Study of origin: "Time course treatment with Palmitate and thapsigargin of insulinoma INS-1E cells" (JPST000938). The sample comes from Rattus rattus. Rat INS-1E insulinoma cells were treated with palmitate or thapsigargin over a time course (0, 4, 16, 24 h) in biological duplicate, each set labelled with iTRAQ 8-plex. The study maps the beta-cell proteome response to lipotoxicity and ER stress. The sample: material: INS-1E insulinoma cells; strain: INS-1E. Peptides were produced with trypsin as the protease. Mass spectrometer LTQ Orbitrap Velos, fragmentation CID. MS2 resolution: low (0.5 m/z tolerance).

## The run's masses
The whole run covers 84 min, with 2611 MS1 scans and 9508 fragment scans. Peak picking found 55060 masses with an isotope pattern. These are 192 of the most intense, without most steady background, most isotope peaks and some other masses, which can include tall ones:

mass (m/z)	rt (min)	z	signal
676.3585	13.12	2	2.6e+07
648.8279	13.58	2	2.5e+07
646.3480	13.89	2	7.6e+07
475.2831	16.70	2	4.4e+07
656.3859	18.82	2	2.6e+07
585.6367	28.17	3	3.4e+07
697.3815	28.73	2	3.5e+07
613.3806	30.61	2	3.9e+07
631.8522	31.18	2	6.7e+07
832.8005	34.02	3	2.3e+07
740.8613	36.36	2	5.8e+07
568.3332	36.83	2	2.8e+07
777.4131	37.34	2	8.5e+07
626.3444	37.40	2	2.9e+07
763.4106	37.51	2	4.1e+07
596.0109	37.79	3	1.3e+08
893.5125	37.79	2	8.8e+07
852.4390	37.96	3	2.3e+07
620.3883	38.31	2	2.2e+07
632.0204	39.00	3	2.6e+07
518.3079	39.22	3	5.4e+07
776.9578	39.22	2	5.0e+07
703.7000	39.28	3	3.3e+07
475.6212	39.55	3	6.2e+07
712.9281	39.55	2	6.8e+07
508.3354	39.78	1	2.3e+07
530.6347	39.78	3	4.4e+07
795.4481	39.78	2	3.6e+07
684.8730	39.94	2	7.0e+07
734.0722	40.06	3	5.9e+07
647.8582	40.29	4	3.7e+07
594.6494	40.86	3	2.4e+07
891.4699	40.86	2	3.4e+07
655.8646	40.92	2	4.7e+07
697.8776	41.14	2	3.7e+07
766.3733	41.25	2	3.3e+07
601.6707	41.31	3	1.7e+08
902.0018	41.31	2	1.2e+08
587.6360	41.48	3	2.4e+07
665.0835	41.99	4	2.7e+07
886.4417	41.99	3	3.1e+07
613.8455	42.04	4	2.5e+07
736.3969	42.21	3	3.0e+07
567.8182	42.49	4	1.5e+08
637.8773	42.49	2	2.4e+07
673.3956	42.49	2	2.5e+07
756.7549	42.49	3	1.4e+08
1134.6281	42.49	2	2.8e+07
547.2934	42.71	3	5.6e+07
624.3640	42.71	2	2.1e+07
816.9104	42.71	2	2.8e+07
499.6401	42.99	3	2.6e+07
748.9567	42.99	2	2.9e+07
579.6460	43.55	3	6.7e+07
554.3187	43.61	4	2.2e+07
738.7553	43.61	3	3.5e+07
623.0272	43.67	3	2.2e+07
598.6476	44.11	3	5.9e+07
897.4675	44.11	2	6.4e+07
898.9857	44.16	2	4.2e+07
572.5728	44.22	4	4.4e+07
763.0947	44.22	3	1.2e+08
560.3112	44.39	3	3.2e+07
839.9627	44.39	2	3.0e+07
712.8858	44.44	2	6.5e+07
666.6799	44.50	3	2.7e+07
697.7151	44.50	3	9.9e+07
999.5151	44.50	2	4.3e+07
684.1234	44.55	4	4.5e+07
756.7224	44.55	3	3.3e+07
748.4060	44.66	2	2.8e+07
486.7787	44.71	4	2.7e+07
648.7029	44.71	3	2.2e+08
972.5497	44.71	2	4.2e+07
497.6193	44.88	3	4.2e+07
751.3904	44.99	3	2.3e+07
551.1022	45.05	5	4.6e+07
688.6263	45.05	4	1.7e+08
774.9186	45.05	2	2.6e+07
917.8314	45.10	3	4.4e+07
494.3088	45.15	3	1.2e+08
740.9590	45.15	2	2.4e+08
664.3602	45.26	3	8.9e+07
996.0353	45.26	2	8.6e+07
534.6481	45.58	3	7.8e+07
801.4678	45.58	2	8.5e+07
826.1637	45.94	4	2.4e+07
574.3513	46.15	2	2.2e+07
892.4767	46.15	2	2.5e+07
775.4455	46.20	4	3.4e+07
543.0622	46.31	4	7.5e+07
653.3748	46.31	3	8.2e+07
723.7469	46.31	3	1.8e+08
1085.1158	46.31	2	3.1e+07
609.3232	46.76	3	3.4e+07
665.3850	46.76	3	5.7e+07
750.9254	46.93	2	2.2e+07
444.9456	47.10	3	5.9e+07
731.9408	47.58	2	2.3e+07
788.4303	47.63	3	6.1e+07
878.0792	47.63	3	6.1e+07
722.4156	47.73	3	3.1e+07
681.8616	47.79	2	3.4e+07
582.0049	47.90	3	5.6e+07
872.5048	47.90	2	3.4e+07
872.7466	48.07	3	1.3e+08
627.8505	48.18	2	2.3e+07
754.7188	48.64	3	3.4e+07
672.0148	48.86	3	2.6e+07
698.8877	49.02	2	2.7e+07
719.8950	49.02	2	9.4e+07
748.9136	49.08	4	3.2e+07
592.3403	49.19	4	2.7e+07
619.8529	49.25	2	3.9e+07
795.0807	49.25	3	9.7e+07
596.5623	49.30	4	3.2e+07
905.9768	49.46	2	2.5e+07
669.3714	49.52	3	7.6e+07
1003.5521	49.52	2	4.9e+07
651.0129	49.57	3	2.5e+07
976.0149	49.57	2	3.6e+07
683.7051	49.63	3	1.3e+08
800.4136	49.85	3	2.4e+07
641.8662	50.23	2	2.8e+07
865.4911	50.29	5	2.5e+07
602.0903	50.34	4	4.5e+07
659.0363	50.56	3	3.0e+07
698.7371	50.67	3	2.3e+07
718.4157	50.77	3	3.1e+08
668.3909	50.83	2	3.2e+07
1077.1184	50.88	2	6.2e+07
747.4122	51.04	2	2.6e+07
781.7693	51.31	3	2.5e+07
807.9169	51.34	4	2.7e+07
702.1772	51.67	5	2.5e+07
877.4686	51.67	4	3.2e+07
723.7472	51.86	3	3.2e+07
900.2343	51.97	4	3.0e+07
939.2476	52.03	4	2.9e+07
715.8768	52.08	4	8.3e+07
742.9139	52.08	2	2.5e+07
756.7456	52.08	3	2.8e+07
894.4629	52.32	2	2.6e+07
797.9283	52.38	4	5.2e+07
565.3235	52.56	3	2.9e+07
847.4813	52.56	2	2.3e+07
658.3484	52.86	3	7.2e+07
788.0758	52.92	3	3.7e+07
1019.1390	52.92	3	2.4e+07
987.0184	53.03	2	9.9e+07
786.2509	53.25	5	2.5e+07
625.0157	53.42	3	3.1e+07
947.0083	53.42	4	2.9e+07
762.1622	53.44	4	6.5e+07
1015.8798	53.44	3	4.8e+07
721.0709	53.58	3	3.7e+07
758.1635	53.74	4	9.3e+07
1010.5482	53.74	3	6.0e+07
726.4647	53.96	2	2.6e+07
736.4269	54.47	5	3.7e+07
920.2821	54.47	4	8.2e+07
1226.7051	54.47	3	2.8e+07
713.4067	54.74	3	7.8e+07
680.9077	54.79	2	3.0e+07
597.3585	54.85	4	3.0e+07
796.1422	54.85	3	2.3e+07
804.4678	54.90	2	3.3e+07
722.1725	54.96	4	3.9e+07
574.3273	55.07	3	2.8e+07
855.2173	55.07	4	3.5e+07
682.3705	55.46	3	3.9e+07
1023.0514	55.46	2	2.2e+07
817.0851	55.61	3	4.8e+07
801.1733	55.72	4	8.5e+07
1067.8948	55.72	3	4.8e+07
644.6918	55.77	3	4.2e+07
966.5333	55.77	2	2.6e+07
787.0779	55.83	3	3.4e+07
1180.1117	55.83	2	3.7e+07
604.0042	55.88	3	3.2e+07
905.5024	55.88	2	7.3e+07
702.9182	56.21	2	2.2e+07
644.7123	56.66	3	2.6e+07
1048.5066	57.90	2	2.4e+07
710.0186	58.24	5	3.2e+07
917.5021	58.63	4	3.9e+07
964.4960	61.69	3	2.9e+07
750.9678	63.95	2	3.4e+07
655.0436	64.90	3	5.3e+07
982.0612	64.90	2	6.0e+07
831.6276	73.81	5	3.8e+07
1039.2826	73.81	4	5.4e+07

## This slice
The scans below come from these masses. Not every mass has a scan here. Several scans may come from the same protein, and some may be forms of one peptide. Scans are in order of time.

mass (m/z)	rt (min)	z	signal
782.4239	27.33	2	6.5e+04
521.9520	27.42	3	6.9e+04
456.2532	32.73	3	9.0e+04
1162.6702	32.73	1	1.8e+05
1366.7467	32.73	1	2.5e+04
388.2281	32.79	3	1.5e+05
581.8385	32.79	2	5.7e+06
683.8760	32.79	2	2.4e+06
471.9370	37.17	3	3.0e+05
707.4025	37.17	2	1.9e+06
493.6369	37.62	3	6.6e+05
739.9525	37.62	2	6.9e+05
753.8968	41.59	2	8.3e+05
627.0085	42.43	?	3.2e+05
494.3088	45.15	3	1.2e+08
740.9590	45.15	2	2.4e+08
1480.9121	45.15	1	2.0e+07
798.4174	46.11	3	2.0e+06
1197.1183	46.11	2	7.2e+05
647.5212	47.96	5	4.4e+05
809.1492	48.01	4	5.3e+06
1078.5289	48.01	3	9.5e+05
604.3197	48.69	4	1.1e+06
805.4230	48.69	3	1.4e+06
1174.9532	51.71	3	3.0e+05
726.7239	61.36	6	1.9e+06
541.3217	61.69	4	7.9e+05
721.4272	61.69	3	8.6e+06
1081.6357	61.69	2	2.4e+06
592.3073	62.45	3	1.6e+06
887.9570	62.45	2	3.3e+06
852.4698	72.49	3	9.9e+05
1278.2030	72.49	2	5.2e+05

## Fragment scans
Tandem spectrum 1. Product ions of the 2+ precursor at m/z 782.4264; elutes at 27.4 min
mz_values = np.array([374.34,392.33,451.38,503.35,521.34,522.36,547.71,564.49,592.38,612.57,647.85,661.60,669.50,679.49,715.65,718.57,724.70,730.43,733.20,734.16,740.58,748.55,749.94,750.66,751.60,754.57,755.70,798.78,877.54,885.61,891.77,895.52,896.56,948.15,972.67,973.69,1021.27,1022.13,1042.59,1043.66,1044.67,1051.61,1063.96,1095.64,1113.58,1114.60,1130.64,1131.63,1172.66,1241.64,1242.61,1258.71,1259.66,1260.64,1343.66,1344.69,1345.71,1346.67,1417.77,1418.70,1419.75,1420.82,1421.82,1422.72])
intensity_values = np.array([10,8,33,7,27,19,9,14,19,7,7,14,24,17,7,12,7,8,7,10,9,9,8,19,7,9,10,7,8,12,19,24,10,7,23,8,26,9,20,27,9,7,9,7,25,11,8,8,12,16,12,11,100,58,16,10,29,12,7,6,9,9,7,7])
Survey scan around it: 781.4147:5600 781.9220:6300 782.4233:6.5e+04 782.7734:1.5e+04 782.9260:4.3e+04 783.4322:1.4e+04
Plausible peptides:
* [iTRAQ8plex]-SEASSEFAK[iTRAQ8plex] 0.99
From: RNA helicase (Dhx38, D4A321, Rattus norvegicus)
Marked peaks: 451.38 y1, 1043.66 y7, 521.34 b2, 1113.58 b8, 895.52 b6, 669.50 y3, 972.67 y6, 1042.59 b7, 592.38 b3, 679.49 b4, 564.49 a3, 1172.66 y8, 885.61 y5, 1114.60 b8 iso1, 896.56 b6 iso1, 1044.67 y7 iso1, 973.69 y6 iso1, 392.33 b1, 877.54 b6-H2O, 1095.64 b8-H2O, 503.35 b2-H2O

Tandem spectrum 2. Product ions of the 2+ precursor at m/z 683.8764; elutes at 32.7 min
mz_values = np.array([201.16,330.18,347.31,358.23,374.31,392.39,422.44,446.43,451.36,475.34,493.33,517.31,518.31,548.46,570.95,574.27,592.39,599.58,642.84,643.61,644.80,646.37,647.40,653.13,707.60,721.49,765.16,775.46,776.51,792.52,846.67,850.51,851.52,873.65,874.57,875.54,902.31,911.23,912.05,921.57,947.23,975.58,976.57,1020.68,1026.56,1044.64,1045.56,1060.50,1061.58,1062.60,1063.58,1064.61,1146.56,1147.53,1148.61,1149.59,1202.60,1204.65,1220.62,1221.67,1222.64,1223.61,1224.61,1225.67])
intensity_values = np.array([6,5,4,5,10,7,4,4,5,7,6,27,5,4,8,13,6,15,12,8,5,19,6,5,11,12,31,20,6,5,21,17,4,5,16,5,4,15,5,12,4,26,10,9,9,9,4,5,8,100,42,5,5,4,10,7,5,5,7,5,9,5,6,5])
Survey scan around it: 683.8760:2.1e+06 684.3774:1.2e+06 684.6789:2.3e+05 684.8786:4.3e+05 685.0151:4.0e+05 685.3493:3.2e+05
Plausible peptides:
* [iTRAQ8plex]-STVEEAVATR 0.99
From: Apoptotic chromatin condensation inducer 1 (Acin1, A0A8I5Y5F2, Rattus norvegicus)
Marked peaks: 517.31 y5, 975.58 y9, 775.46 y7, 646.37 y6, 850.51 b5, 874.57 y8, 574.27 b3-H2O, 921.57 b6, 721.49 b4, 976.57 y9 iso1, 1020.68 b7, 475.34 b2-H2O, 392.39 b1, 776.51 y7 iso1, 493.33 b2, 647.40 y6 iso1, 592.39 b3, 875.54 y8 iso1, 518.31 y5 iso1, 330.18 y3-NH3, 347.31 y3, 446.43 y4, 851.52 b5 iso1

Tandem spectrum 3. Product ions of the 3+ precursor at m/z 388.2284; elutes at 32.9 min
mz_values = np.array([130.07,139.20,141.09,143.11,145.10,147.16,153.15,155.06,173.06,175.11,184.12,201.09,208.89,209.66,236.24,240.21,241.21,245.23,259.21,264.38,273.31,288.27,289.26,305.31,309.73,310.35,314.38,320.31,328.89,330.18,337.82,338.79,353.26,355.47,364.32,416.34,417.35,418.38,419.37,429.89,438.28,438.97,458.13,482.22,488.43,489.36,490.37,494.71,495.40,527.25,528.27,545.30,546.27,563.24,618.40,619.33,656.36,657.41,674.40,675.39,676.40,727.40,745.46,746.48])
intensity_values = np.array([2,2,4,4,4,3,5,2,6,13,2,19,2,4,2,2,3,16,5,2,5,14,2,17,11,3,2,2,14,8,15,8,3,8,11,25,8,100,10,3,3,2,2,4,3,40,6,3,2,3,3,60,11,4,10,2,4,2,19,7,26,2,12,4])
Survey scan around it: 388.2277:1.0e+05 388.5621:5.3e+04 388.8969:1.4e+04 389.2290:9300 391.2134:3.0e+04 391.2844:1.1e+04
Plausible peptides:
* [iTRAQ8plex]-LAEEQLR 0.99
From: RNA helicase (Dhx38, D4A321, Rattus norvegicus)
Marked peaks: 418.38 b1, 545.30 y4, 489.36 b2, 416.34 y3, 674.40 y5, 245.23 b2^2+, 337.82 y5^2+, 288.27 y2, 328.89 y5-H2O^2+, 175.11 y1, 745.46 y6, 546.27 y4 iso1, 309.73 b3^2+, 364.32 y6-H2O^2+, 618.40 b3, 419.37 b1 iso1, 417.35 y3 iso1, 675.39 y5 iso1, 490.37 b2 iso1, 273.31 y4^2+, 746.48 y6 iso1, 656.36 y5-H2O, 438.28 b5^2+, 727.40 y6-H2O, 619.33 b3 iso1

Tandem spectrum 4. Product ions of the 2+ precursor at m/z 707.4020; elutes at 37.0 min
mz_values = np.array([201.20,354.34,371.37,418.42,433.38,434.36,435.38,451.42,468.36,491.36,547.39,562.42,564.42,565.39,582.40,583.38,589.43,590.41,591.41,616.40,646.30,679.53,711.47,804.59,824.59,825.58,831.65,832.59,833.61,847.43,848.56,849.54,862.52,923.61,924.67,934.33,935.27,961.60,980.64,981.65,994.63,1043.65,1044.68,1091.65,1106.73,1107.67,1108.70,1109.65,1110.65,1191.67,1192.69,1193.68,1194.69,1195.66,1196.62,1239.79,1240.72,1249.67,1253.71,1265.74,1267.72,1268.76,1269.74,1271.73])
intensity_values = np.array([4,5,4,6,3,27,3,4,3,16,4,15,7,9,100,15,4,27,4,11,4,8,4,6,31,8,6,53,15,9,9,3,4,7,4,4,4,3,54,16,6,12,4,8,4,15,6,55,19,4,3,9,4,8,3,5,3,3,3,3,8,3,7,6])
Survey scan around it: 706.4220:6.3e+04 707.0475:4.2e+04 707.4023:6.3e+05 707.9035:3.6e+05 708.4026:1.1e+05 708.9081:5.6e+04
Plausible peptides:
* [iTRAQ8plex]-EGVLEPNPVR 0.99
From: Coiled-coil domain containing 9 (Ccdc9, M0RA86, Rattus norvegicus)
Marked peaks: 582.40 y5, 980.64 y9, 832.59 b5, 824.59 y7, 434.36 b1, 590.41 b3, 491.36 b2, 981.65 y9 iso1, 583.38 y5 iso1, 562.42 a3, 833.61 b5 iso1, 1043.65 b7, 565.39 y5-NH3, 825.58 y7 iso1, 564.42 y5-H2O, 923.61 y8, 804.59 a5, 1239.79 b9, 354.34 y3-NH3, 924.67 y8 iso1, 1044.68 b7 iso1, 711.47 y6, 371.37 y3, 591.41 b3 iso1, 435.38 b1 iso1, 1240.72 b9 iso1, 468.36 y4-NH3

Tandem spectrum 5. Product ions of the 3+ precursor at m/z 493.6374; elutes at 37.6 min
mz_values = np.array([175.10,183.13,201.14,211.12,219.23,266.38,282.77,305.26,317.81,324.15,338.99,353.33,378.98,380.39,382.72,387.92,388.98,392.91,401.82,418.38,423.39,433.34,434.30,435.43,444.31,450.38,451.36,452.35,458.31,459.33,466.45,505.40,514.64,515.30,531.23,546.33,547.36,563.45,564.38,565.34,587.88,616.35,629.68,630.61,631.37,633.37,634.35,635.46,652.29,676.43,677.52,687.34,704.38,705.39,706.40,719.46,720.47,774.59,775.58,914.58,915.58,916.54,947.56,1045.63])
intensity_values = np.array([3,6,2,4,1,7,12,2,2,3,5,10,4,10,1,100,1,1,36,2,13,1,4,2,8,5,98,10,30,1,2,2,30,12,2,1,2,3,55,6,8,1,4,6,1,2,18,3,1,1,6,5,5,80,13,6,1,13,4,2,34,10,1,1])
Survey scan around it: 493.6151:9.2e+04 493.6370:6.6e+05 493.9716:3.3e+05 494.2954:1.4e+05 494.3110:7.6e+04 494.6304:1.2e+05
Plausible peptides:
* [iTRAQ8plex]-EAEAPILK[iTRAQ8plex] 0.99
From: Apoptotic chromatin condensation inducer 1 (Acin1, A0A8I5Y5F2, Rattus norvegicus)
Marked peaks: 387.92 y4^2+, 451.36 y1, 705.39 b4, 564.38 y2, 401.82 b5^2+, 915.58 b6, 458.31 b6^2+, 634.35 b3, 774.59 y4, 706.40 b4 iso1, 423.39 y5^2+, 282.77 y2^2+, 515.30 b7^2+, 916.54 b6 iso1, 452.35 y1 iso1, 353.33 b4^2+, 677.52 y3, 565.34 y2 iso1, 687.34 b4-H2O, 775.58 y4 iso1, 434.30 b1, 635.46 b3 iso1, 547.36 y2-NH3, 435.43 b1 iso1

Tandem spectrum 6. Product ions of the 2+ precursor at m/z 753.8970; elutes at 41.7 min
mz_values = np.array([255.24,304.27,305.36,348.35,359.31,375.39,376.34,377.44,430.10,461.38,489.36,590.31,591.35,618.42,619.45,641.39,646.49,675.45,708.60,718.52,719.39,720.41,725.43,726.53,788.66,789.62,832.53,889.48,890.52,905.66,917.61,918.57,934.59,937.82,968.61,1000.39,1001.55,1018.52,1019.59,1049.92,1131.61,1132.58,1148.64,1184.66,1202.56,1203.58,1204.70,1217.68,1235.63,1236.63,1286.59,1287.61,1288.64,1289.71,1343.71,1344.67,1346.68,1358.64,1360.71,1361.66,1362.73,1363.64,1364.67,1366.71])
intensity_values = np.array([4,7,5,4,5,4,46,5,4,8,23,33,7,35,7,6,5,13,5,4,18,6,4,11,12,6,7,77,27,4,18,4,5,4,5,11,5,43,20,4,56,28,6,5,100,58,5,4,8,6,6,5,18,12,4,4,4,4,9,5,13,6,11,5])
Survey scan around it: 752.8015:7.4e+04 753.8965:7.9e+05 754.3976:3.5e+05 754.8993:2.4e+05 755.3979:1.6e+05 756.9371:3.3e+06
Plausible peptides:
* [iTRAQ8plex]-ALEGIEC[Carbamidomethyl]ASPR 0.99
From: TM2 domain-containing protein 2 (Tm2d2, Q566R2, Rattus norvegicus)
Marked peaks: 889.48 y8, 1131.61 y10, 376.34 b1, 1018.52 y9, 618.42 b3, 590.31 y5, 1132.58 y10 iso1, 890.52 y8 iso1, 489.36 b2, 1019.59 y9 iso1, 719.39 y6, 917.61 b6, 675.45 b4, 788.66 b5, 461.38 a2, 1235.63 b9, 591.35 y5 iso1, 619.45 b3 iso1, 832.53 y7, 1148.64 b8, 720.41 y6 iso1, 789.62 b5 iso1, 1236.63 b9 iso1, 377.44 b1 iso1, 359.31 y3, 348.35 a1, 918.57 b6 iso1, 1217.68 b9-H2O, 255.24 y2-NH3

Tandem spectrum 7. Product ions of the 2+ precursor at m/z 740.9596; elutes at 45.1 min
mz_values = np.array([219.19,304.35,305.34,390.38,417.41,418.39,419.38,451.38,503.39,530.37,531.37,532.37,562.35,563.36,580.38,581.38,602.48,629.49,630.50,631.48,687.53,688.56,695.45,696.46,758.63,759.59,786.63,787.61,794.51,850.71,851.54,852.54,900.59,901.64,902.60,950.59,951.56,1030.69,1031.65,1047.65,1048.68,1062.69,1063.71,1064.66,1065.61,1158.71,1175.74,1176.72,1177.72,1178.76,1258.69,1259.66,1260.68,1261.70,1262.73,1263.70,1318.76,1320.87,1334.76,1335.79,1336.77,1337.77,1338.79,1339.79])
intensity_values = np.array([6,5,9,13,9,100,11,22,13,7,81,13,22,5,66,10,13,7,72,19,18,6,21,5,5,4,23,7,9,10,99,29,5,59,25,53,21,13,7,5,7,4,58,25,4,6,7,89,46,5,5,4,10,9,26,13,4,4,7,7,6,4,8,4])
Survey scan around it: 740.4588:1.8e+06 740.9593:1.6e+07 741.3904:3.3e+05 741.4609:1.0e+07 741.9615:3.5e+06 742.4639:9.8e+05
Plausible peptides:
* [iTRAQ8plex]-LLVGVDEK[iTRAQ8plex] 0.99
From: ATP-citrate synthase (Acly, P16638, Rattus norvegicus)
Marked peaks: 418.39 b1, 851.54 y5, 531.37 b2, 630.50 b3, 580.38 y2, 901.64 b6, 1063.71 y7, 950.59 y6, 852.54 y5 iso1, 1064.66 y7 iso1, 902.60 b6 iso1, 786.63 b5, 562.35 y2-H2O, 451.38 y1, 695.45 y3, 951.56 y6 iso1, 631.48 b3 iso1, 687.53 b4, 1030.69 b7, 532.37 b2 iso1, 390.38 a1, 503.39 a2, 602.48 a3, 419.38 b1 iso1, 581.38 y2 iso1, 794.51 y4, 417.41 y5-H2O^2+, 1031.65 b7 iso1, 787.61 b5 iso1, 688.56 b4 iso1, 696.46 y3 iso1, 758.63 a5

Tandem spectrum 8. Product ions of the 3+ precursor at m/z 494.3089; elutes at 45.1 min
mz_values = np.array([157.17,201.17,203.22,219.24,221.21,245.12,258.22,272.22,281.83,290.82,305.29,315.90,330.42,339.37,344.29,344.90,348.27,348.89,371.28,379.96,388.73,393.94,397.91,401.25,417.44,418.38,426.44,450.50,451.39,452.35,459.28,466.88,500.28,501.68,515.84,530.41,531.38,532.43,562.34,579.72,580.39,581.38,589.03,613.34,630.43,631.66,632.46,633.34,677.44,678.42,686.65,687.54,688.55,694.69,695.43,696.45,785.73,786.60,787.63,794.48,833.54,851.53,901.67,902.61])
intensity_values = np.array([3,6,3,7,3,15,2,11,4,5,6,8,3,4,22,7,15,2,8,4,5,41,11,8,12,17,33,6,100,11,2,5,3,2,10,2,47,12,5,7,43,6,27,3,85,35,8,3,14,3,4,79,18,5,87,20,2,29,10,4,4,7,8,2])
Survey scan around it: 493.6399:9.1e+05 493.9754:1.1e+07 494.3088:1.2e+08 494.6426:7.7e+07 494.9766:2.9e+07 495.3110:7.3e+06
The same neutral mass as scan 7, at another charge and at about the same time. Recurring here: scan 7's b4, b5, b6, y1, y2, y3, y4 and y5.
Plausible peptides:
* [iTRAQ8plex]-LLVGVDEK[iTRAQ8plex] 0.99
From: ATP-citrate synthase (Acly, P16638, Rattus norvegicus)
Marked peaks: 451.39 y1, 695.43 y3, 630.43 b3, 687.54 b4, 531.38 b2, 580.39 y2, 393.94 b5^2+, 426.44 y5^2+, 786.60 b5, 344.29 b4^2+, 696.45 y3 iso1, 688.55 b4 iso1, 418.38 b1, 348.27 y3^2+, 677.44 y3-H2O, 417.44 y5-H2O^2+, 397.91 y4^2+, 452.35 y1 iso1, 787.63 b5 iso1, 515.84 b7^2+, 315.90 b3^2+, 901.67 b6, 851.53 y5, 581.38 y2 iso1, 794.48 y4, 833.54 y5-H2O, 902.61 b6 iso1

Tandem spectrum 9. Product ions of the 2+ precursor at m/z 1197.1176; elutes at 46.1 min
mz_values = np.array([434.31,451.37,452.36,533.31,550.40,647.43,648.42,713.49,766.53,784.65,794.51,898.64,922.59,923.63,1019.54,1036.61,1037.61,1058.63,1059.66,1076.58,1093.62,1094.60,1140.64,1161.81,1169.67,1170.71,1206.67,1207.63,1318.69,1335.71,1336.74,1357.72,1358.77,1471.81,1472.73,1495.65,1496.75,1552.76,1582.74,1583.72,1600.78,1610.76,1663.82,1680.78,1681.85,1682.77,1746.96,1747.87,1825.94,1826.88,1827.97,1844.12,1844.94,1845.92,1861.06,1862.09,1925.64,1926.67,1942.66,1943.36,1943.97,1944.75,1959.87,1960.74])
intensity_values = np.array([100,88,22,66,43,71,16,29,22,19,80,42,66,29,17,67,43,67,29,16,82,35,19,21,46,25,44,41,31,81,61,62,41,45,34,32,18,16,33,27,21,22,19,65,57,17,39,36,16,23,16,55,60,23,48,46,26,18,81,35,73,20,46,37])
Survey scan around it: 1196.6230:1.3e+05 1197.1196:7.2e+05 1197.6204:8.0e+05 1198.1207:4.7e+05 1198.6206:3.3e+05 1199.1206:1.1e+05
Plausible peptides:
* [iTRAQ8plex]-EVNFQNGIEC[Carbamidomethyl]GGAYVK[iTRAQ8plex] 0.99
From: Calnexin (Canx, P35565, Rattus norvegicus)
Marked peaks: 434.31 b1, 451.37 y1, 1093.62 b7, 1335.71 b9, 794.51 b4, 647.43 b3, 1058.63 y7, 1036.61 b6, 533.31 b2, 922.59 b5, 1680.78 b13, 1357.72 y10, 1336.74 b9 iso1, 1681.85 b13 iso1, 1861.06 y14, 1862.09 y14 iso1, 1959.87 y15, 1471.81 y11, 1206.67 b8, 550.40 y2, 1037.61 b6 iso1, 898.64 y6, 1358.77 y10 iso1, 1207.63 b8 iso1, 1746.96 y13, 1960.74 y15 iso1, 1747.87 y13 iso1, 1094.60 b7 iso1, 1472.73 y11 iso1, 1495.65 b10, 1318.69 b9-NH3, 923.63 b5 iso1, 713.49 y3, 1059.66 y7 iso1, 1826.88 b14-NH3, 766.53 a4 or y4-H2O, 452.36 y1 iso1, 1663.82 b13-NH3, 784.65 y4, 1496.75 b10 iso1, 1019.54 b6-NH3, 1552.76 b11, 1076.58 b7-NH3, 648.42 b3 iso1, 1825.94 b14-H2O, 1827.97 b14-NH3 iso1

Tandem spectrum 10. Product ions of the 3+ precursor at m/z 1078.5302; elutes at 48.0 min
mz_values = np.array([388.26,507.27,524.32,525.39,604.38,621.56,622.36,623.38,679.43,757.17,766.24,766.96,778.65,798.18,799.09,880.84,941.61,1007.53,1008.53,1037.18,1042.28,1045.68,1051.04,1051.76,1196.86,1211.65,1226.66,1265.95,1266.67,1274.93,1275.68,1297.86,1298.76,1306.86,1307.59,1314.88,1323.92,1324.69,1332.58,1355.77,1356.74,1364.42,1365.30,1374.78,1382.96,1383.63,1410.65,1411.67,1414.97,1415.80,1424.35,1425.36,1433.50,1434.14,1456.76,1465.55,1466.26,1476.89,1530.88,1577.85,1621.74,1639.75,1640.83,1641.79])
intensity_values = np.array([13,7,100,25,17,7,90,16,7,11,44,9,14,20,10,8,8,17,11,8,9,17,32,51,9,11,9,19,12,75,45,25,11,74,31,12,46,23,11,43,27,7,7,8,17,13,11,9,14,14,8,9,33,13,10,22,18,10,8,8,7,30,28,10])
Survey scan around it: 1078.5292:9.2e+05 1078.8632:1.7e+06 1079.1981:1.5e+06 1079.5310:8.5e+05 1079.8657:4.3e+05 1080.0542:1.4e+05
Plausible peptides:
* [iTRAQ8plex]-TTDGVYEGVAIGGDRYPGSTFM[Oxidation]DHVLR 0.98
From: ATP-citrate synthase (Acly, P16638, Rattus norvegicus)
Marked peaks: 524.32 y4, 622.36 b3, 1306.86 y24^2+, 1275.68 y11, 1355.77 b23^2+, 1639.75 b14, 1640.83 b14 iso1, 525.39 y4 iso1, 798.18 y13^2+, 604.38 b3-H2O, 623.38 b3 iso1, 1414.97 y26^2+, 1410.65 b11, 1411.67 b11 iso1, 1226.66 b9, 1424.35 b24^2+, 1577.85 y13-NH3, 941.61 b6, 679.43 b4, 1364.42 y25^2+, 1621.74 b14-H2O

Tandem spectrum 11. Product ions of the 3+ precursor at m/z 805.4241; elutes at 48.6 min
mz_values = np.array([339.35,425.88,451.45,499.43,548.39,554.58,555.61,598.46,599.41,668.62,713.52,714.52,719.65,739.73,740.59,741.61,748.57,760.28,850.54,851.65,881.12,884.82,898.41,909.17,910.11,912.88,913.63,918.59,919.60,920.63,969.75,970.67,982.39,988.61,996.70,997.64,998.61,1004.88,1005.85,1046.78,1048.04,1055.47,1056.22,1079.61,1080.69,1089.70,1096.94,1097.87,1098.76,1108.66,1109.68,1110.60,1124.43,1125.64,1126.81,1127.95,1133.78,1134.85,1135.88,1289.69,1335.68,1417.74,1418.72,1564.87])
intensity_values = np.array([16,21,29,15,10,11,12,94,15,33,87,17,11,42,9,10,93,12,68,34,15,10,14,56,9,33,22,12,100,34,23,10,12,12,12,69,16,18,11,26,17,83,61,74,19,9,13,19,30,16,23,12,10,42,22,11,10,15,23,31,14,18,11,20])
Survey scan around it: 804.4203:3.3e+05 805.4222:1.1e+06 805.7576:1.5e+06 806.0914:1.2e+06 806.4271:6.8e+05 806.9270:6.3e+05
Plausible peptides:
* [Acetyl]-SELK[iTRAQ8plex]DC[Carbamidomethyl]PLQFHDFK[iTRAQ8plex] 0.99
From: Transcriptional adapter 3 (Tada3, Q4V8F5, Rattus norvegicus)
Marked peaks: 919.60 b5, 598.46 y2, 748.57 y9^2+, 713.52 y3, 1079.61 b6, 997.64 y5, 850.54 y4, 909.17 b12^2+, 1125.64 y6, 920.63 b5 iso1, 668.62 y8^2+, 1289.69 b8, 451.45 y1, 1126.81 y6 iso1, 425.88 y4^2+, 1564.87 b10, 1080.69 b6 iso1, 1417.74 b9, 714.52 y3 iso1, 1108.66 y6-NH3, 998.61 y5 iso1, 499.43 y5^2+ or y9^3+, 599.41 y2 iso1, 1335.68 y8, 719.65 y12^3+, 1418.72 b9 iso1

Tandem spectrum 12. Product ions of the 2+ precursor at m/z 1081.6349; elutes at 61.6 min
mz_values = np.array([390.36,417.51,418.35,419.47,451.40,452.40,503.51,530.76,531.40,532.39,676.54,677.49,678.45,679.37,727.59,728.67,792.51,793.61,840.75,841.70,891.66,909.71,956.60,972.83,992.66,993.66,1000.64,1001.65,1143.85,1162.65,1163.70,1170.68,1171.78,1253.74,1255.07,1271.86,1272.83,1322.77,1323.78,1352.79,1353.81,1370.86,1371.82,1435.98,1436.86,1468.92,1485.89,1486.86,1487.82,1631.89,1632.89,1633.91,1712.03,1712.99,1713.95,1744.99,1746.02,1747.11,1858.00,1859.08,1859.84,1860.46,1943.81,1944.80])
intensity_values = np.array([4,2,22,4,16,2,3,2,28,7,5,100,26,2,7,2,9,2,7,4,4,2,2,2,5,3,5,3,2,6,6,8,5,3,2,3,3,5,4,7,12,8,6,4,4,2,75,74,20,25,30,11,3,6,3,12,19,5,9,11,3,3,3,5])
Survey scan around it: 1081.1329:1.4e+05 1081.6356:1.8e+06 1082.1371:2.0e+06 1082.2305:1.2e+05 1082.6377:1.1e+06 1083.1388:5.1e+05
Plausible peptides:
* [iTRAQ8plex]-ILPVLC[Carbamidomethyl]GLTVDPEK[iTRAQ8plex] 0.99
From: N-terminal kinase-like protein (Scyl1, Q5M9F8, Rattus norvegicus)
Marked peaks: 677.49 y3, 1485.89 b11, 1486.86 b11 iso1, 1632.89 y12 iso1, 531.40 b2, 678.45 y3 iso1, 1631.89 y12, 418.35 b1, 451.40 y1, 1744.99 y13, 1353.81 b10-NH3, 792.51 y4, 1370.86 b10, 1170.68 b8, 727.59 b4, 840.75 b5, 1352.79 b10-H2O, 532.39 b2 iso1, 1371.82 b10 iso1, 1162.65 y8, 1322.77 y9, 992.66 y6, 1171.78 b8 iso1, 1000.64 b6, 891.66 y5, 390.36 a1, 1323.78 y9 iso1, 841.70 b5 iso1, 419.47 b1 iso1, 1253.74 b9-H2O, 1001.65 b6 iso1, 503.51 a2, 1712.03 b13, 993.66 y6 iso1, 1271.86 b9, 1468.92 b11-NH3, 793.61 y4 iso1, 728.67 b4 iso1, 452.40 y1 iso1

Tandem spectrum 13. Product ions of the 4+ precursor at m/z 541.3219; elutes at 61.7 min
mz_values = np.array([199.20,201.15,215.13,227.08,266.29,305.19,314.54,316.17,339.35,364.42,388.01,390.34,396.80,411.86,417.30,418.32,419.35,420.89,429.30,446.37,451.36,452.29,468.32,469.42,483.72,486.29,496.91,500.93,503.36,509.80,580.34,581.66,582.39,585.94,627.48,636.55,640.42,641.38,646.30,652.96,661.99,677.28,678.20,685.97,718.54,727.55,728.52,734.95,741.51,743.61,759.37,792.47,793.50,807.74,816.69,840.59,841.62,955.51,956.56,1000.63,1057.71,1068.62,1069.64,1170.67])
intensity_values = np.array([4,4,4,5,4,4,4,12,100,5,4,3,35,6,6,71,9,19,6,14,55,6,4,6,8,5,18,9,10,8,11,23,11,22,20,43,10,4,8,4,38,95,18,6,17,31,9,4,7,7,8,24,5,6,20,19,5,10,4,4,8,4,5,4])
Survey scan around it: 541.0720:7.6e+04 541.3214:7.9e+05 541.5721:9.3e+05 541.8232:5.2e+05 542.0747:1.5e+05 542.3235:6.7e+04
Same neutral mass as scan 12, at another charge and at about the same time. The peaks in common include that scan's b1, b4, b5, b6, b8, y1 and y4.
Plausible peptides:
* [iTRAQ8plex]-ILPVLC[Carbamidomethyl]GLTVDPEK[iTRAQ8plex] 0.99
From: N-terminal kinase-like protein (Scyl1, Q5M9F8, Rattus norvegicus)
Marked peaks: 339.35 y3^2+, 677.28 y3 or b10-H2O^2+, 418.32 b1, 451.36 y1, 636.55 b9^2+, 661.99 y9^2+, 396.80 y4^2+, 727.55 b4, 792.47 y4, 581.66 y8^2+, 585.94 b8^2+, 627.48 b9-H2O^2+, 816.69 y12^2+, 840.59 b5, 420.89 b5^2+, 496.91 y6^2+, 718.54 y10^2+, 446.37 y5^2+, 580.34 y2, 503.36 a2, 728.52 b4 iso1, 500.93 b6^2+, 419.35 b1 iso1, 1057.71 b7, 743.61 b11^2+, 452.29 y1 iso1, 685.97 b10^2+, 841.62 b5 iso1, 793.50 y4 iso1, 1000.63 b6, 1170.67 b8, 652.96 y9-H2O^2+, 390.34 a1

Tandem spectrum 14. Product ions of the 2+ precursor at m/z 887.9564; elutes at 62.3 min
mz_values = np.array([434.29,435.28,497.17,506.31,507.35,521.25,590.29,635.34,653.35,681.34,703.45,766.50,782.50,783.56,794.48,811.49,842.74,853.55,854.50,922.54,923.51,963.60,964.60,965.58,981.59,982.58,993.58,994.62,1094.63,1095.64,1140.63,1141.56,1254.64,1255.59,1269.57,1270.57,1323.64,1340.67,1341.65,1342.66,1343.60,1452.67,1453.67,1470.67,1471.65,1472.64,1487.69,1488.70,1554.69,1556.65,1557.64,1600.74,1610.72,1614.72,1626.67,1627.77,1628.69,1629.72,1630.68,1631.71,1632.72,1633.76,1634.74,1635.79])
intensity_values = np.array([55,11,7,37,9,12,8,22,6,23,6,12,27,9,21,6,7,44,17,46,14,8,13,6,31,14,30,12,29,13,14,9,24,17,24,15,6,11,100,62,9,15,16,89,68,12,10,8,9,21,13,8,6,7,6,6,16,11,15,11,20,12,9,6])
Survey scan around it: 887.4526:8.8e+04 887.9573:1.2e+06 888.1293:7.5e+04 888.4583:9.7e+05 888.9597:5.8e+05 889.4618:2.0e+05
Plausible peptides:
* [iTRAQ8plex]-ESC[Carbamidomethyl]LQAFEAFLR 0.99
From: Cullin-associated NEDD8-dissociated protein 2 (Cand2, Q9R0L4, Rattus norvegicus)
Marked peaks: 1341.65 y11, 1470.67 b10-NH3, 1471.65 b10-NH3 iso1, 1342.66 y11 iso1, 434.29 b1, 922.54 b5, 853.55 y7, 506.31 y4, 981.59 y8, 993.58 b6, 1094.63 y9, 782.50 y6, 1254.64 y10, 1269.57 b8, 681.34 b3, 635.34 y5, 794.48 b4, 1255.59 y10 iso1, 854.50 y7 iso1, 1270.57 b8 iso1, 982.58 y8 iso1, 923.51 b5 iso1, 1140.63 b7, 964.60 y8-NH3, 1095.64 y9 iso1, 521.25 b2, 994.62 b6 iso1, 766.50 a4, 1340.67 b9, 435.28 y3, 1487.69 b10, 783.56 y6 iso1, 1141.56 b7 iso1, 507.35 y4 iso1, 1600.74 b11, 1488.70 b10 iso1, 963.60 y8-H2O, 653.35 a3

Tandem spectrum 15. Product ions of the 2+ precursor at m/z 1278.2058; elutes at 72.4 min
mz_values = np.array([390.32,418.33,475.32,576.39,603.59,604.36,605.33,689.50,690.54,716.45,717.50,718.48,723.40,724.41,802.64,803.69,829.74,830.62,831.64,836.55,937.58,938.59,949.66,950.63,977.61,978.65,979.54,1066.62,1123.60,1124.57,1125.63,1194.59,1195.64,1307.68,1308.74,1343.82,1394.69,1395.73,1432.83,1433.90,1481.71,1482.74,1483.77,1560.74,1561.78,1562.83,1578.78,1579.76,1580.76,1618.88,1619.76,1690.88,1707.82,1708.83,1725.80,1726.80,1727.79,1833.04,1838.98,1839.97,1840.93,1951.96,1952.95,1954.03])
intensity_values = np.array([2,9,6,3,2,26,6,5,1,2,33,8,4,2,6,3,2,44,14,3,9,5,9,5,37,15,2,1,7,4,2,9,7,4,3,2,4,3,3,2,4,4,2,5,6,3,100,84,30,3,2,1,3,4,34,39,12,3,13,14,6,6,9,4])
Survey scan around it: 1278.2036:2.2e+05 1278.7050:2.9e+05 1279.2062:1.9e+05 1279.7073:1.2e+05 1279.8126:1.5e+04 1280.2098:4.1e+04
Plausible peptides:
* [iTRAQ8plex]-LGELLFPSSLAGETLGSFSGLR 0.99
From: Nucleoporin 214 (Nup214, D4ACK1, Rattus norvegicus)
Marked peaks: 1578.78 y16, 1579.76 y16 iso1, 830.62 b5, 1726.80 y17 iso1, 977.61 b6, 1725.80 y17, 717.50 b4, 604.36 b3, 978.65 b6 iso1, 831.64 b5 iso1, 1839.97 y18 iso1, 1838.98 y18, 418.33 b1, 937.58 y9, 1194.59 y12, 1952.95 y19 iso1, 949.66 a6, 718.48 b4 iso1, 1123.60 y11, 1195.64 y12 iso1, 1951.96 y19, 475.32 b2, 1561.78 y16-NH3, 802.64 a5, 605.33 b3 iso1, 689.50 a4, 1560.74 y16-H2O, 938.59 y9 iso1, 1481.71 y15, 1124.57 y11 iso1, 1394.69 y14, 1307.68 y13, 723.40 y7, 1482.74 y15 iso1, 1708.83 y17-NH3, 576.39 a3, 1395.73 y14 iso1, 1707.82 y17-H2O, 1308.74 y13 iso1, 1432.83 b11, 1618.88 b13, 836.55 y8, 1562.83 y16-NH3 iso1, 1833.04 b15, 1433.90 b11 iso1, 1343.82 b10-H2O, 724.41 y7 iso1, 1619.76 b13 iso1, 390.32 a1, 1066.62 y10

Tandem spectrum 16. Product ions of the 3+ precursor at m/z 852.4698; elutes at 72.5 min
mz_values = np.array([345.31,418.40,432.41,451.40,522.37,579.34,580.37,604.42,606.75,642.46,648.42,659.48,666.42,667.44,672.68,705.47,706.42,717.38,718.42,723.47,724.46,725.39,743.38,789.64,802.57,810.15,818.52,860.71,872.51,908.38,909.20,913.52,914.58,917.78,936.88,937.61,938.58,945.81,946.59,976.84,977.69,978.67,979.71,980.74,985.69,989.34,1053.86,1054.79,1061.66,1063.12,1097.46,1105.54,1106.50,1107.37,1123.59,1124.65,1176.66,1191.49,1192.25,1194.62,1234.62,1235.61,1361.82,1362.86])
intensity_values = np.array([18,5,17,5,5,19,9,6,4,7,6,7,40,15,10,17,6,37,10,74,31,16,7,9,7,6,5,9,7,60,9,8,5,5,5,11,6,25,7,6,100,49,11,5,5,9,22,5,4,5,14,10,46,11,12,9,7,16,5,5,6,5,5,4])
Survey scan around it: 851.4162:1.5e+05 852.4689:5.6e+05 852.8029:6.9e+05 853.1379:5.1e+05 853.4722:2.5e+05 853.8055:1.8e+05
Same neutral mass as scan 15, at another charge and at about the same time. Recurring here: scan 15's b1, b3, b6, y7, y9, y11 and y12.
Plausible peptides:
* [iTRAQ8plex]-LGELLFPSSLAGETLGSFSGLR 0.99
From: Nucleoporin 214 (Nup214, D4ACK1, Rattus norvegicus)
Marked peaks: 977.69 b6, 723.47 y7, 908.38 b15-H2O^2+, 978.67 b6 iso1, 1106.50 b19^2+, 666.42 y6, 717.38 b11^2+ or b4, 724.46 y7 iso1, 945.81 b16^2+, 1053.86 b18-H2O^2+, 579.34 y5, 345.31 y3, 705.47 y7-H2O, 432.41 y4, 1191.49 b21^2+, 667.44 y6 iso1, 1097.46 b19-H2O^2+, 1123.59 y11, 937.61 y9, 989.34 b17^2+, 860.71 b14^2+, 580.37 y5 iso1, 1124.65 y11 iso1, 802.57 a5, 1176.66 y12-H2O, 604.42 b3, 648.42 y6-H2O, 976.84 y19^2+, 810.15 b13^2+, 938.58 y9 iso1, 1361.82 b10, 418.40 b1, 818.52 y8-H2O, 1194.62 y12, 1362.86 b10 iso1

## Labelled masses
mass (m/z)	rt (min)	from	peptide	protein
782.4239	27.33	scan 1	[iTRAQ8plex]-SEASSEFAK[iTRAQ8plex]	Dhx38
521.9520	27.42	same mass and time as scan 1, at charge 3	[iTRAQ8plex]-SEASSEFAK[iTRAQ8plex]	Dhx38
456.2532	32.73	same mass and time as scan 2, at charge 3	[iTRAQ8plex]-STVEEAVATR	Acin1
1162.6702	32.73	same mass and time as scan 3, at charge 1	[iTRAQ8plex]-LAEEQLR	Dhx38
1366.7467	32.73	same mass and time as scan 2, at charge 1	[iTRAQ8plex]-STVEEAVATR	Acin1
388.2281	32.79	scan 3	[iTRAQ8plex]-LAEEQLR	Dhx38
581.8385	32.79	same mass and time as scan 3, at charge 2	[iTRAQ8plex]-LAEEQLR	Dhx38
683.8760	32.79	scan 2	[iTRAQ8plex]-STVEEAVATR	Acin1
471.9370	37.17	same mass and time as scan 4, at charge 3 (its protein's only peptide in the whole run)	[iTRAQ8plex]-EGVLEPNPVR	Ccdc9 (rests on one peptide)
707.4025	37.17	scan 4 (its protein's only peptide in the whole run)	[iTRAQ8plex]-EGVLEPNPVR	Ccdc9 (rests on one peptide)
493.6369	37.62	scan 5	[iTRAQ8plex]-EAEAPILK[iTRAQ8plex]	Acin1
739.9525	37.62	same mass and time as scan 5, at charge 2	[iTRAQ8plex]-EAEAPILK[iTRAQ8plex]	Acin1
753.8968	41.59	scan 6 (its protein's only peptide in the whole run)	[iTRAQ8plex]-ALEGIEC[Carbamidomethyl]ASPR	Tm2d2 (rests on one peptide)
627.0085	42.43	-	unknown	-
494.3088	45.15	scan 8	[iTRAQ8plex]-LLVGVDEK[iTRAQ8plex]	Acly
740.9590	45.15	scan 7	[iTRAQ8plex]-LLVGVDEK[iTRAQ8plex]	Acly
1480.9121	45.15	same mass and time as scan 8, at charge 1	[iTRAQ8plex]-LLVGVDEK[iTRAQ8plex]	Acly
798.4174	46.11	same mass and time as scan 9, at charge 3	[iTRAQ8plex]-EVNFQNGIEC[Carbamidomethyl]GGAYVK[iTRAQ8plex]	Canx
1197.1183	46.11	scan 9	[iTRAQ8plex]-EVNFQNGIEC[Carbamidomethyl]GGAYVK[iTRAQ8plex]	Canx
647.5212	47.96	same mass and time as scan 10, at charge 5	[iTRAQ8plex]-TTDGVYEGVAIGGDRYPGSTFM[Oxidation]DHVLR	Acly
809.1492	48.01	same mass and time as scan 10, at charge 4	[iTRAQ8plex]-TTDGVYEGVAIGGDRYPGSTFM[Oxidation]DHVLR	Acly
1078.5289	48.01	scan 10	[iTRAQ8plex]-TTDGVYEGVAIGGDRYPGSTFM[Oxidation]DHVLR	Acly
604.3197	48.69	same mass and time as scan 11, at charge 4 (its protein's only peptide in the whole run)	[Acetyl]-SELK[iTRAQ8plex]DC[Carbamidomethyl]PLQFHDFK[iTRAQ8plex]	Tada3 (rests on one peptide)
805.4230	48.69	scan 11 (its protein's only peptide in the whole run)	[Acetyl]-SELK[iTRAQ8plex]DC[Carbamidomethyl]PLQFHDFK[iTRAQ8plex]	Tada3 (rests on one peptide)
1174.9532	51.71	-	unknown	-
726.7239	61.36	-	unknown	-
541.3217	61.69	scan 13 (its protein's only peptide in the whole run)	[iTRAQ8plex]-ILPVLC[Carbamidomethyl]GLTVDPEK[iTRAQ8plex]	Scyl1 (rests on one peptide)
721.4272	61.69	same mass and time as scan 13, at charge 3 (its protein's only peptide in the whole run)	[iTRAQ8plex]-ILPVLC[Carbamidomethyl]GLTVDPEK[iTRAQ8plex]	Scyl1 (rests on one peptide)
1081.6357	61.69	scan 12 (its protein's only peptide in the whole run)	[iTRAQ8plex]-ILPVLC[Carbamidomethyl]GLTVDPEK[iTRAQ8plex]	Scyl1 (rests on one peptide)
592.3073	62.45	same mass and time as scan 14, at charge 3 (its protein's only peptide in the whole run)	[iTRAQ8plex]-ESC[Carbamidomethyl]LQAFEAFLR	Cand2 (rests on one peptide)
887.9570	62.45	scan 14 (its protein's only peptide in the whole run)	[iTRAQ8plex]-ESC[Carbamidomethyl]LQAFEAFLR	Cand2 (rests on one peptide)
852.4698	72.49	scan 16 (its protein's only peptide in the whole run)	[iTRAQ8plex]-LGELLFPSSLAGETLGSFSGLR	Nup214 (rests on one peptide)
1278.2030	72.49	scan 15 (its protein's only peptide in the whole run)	[iTRAQ8plex]-LGELLFPSSLAGETLGSFSGLR	Nup214 (rests on one peptide)

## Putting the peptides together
- Scans 1 and 3: 2 peptides of RNA helicase (Dhx38, D4A321, Rattus norvegicus). These scans cover residues 514-522 and 1179-1185 of its 1228 residues.
- Scans 2 and 5: 2 peptides of Apoptotic chromatin condensation inducer 1 (Acin1, A0A8I5Y5F2, Rattus norvegicus). These scans cover residues 233-240 and 994-1003 of its 1276 residues.
- Scans 7, 8 and 10: 2 peptides of ATP-citrate synthase (Acly, P16638, Rattus norvegicus). These scans cover residues 152-159 and 676-702 of its 1100 residues.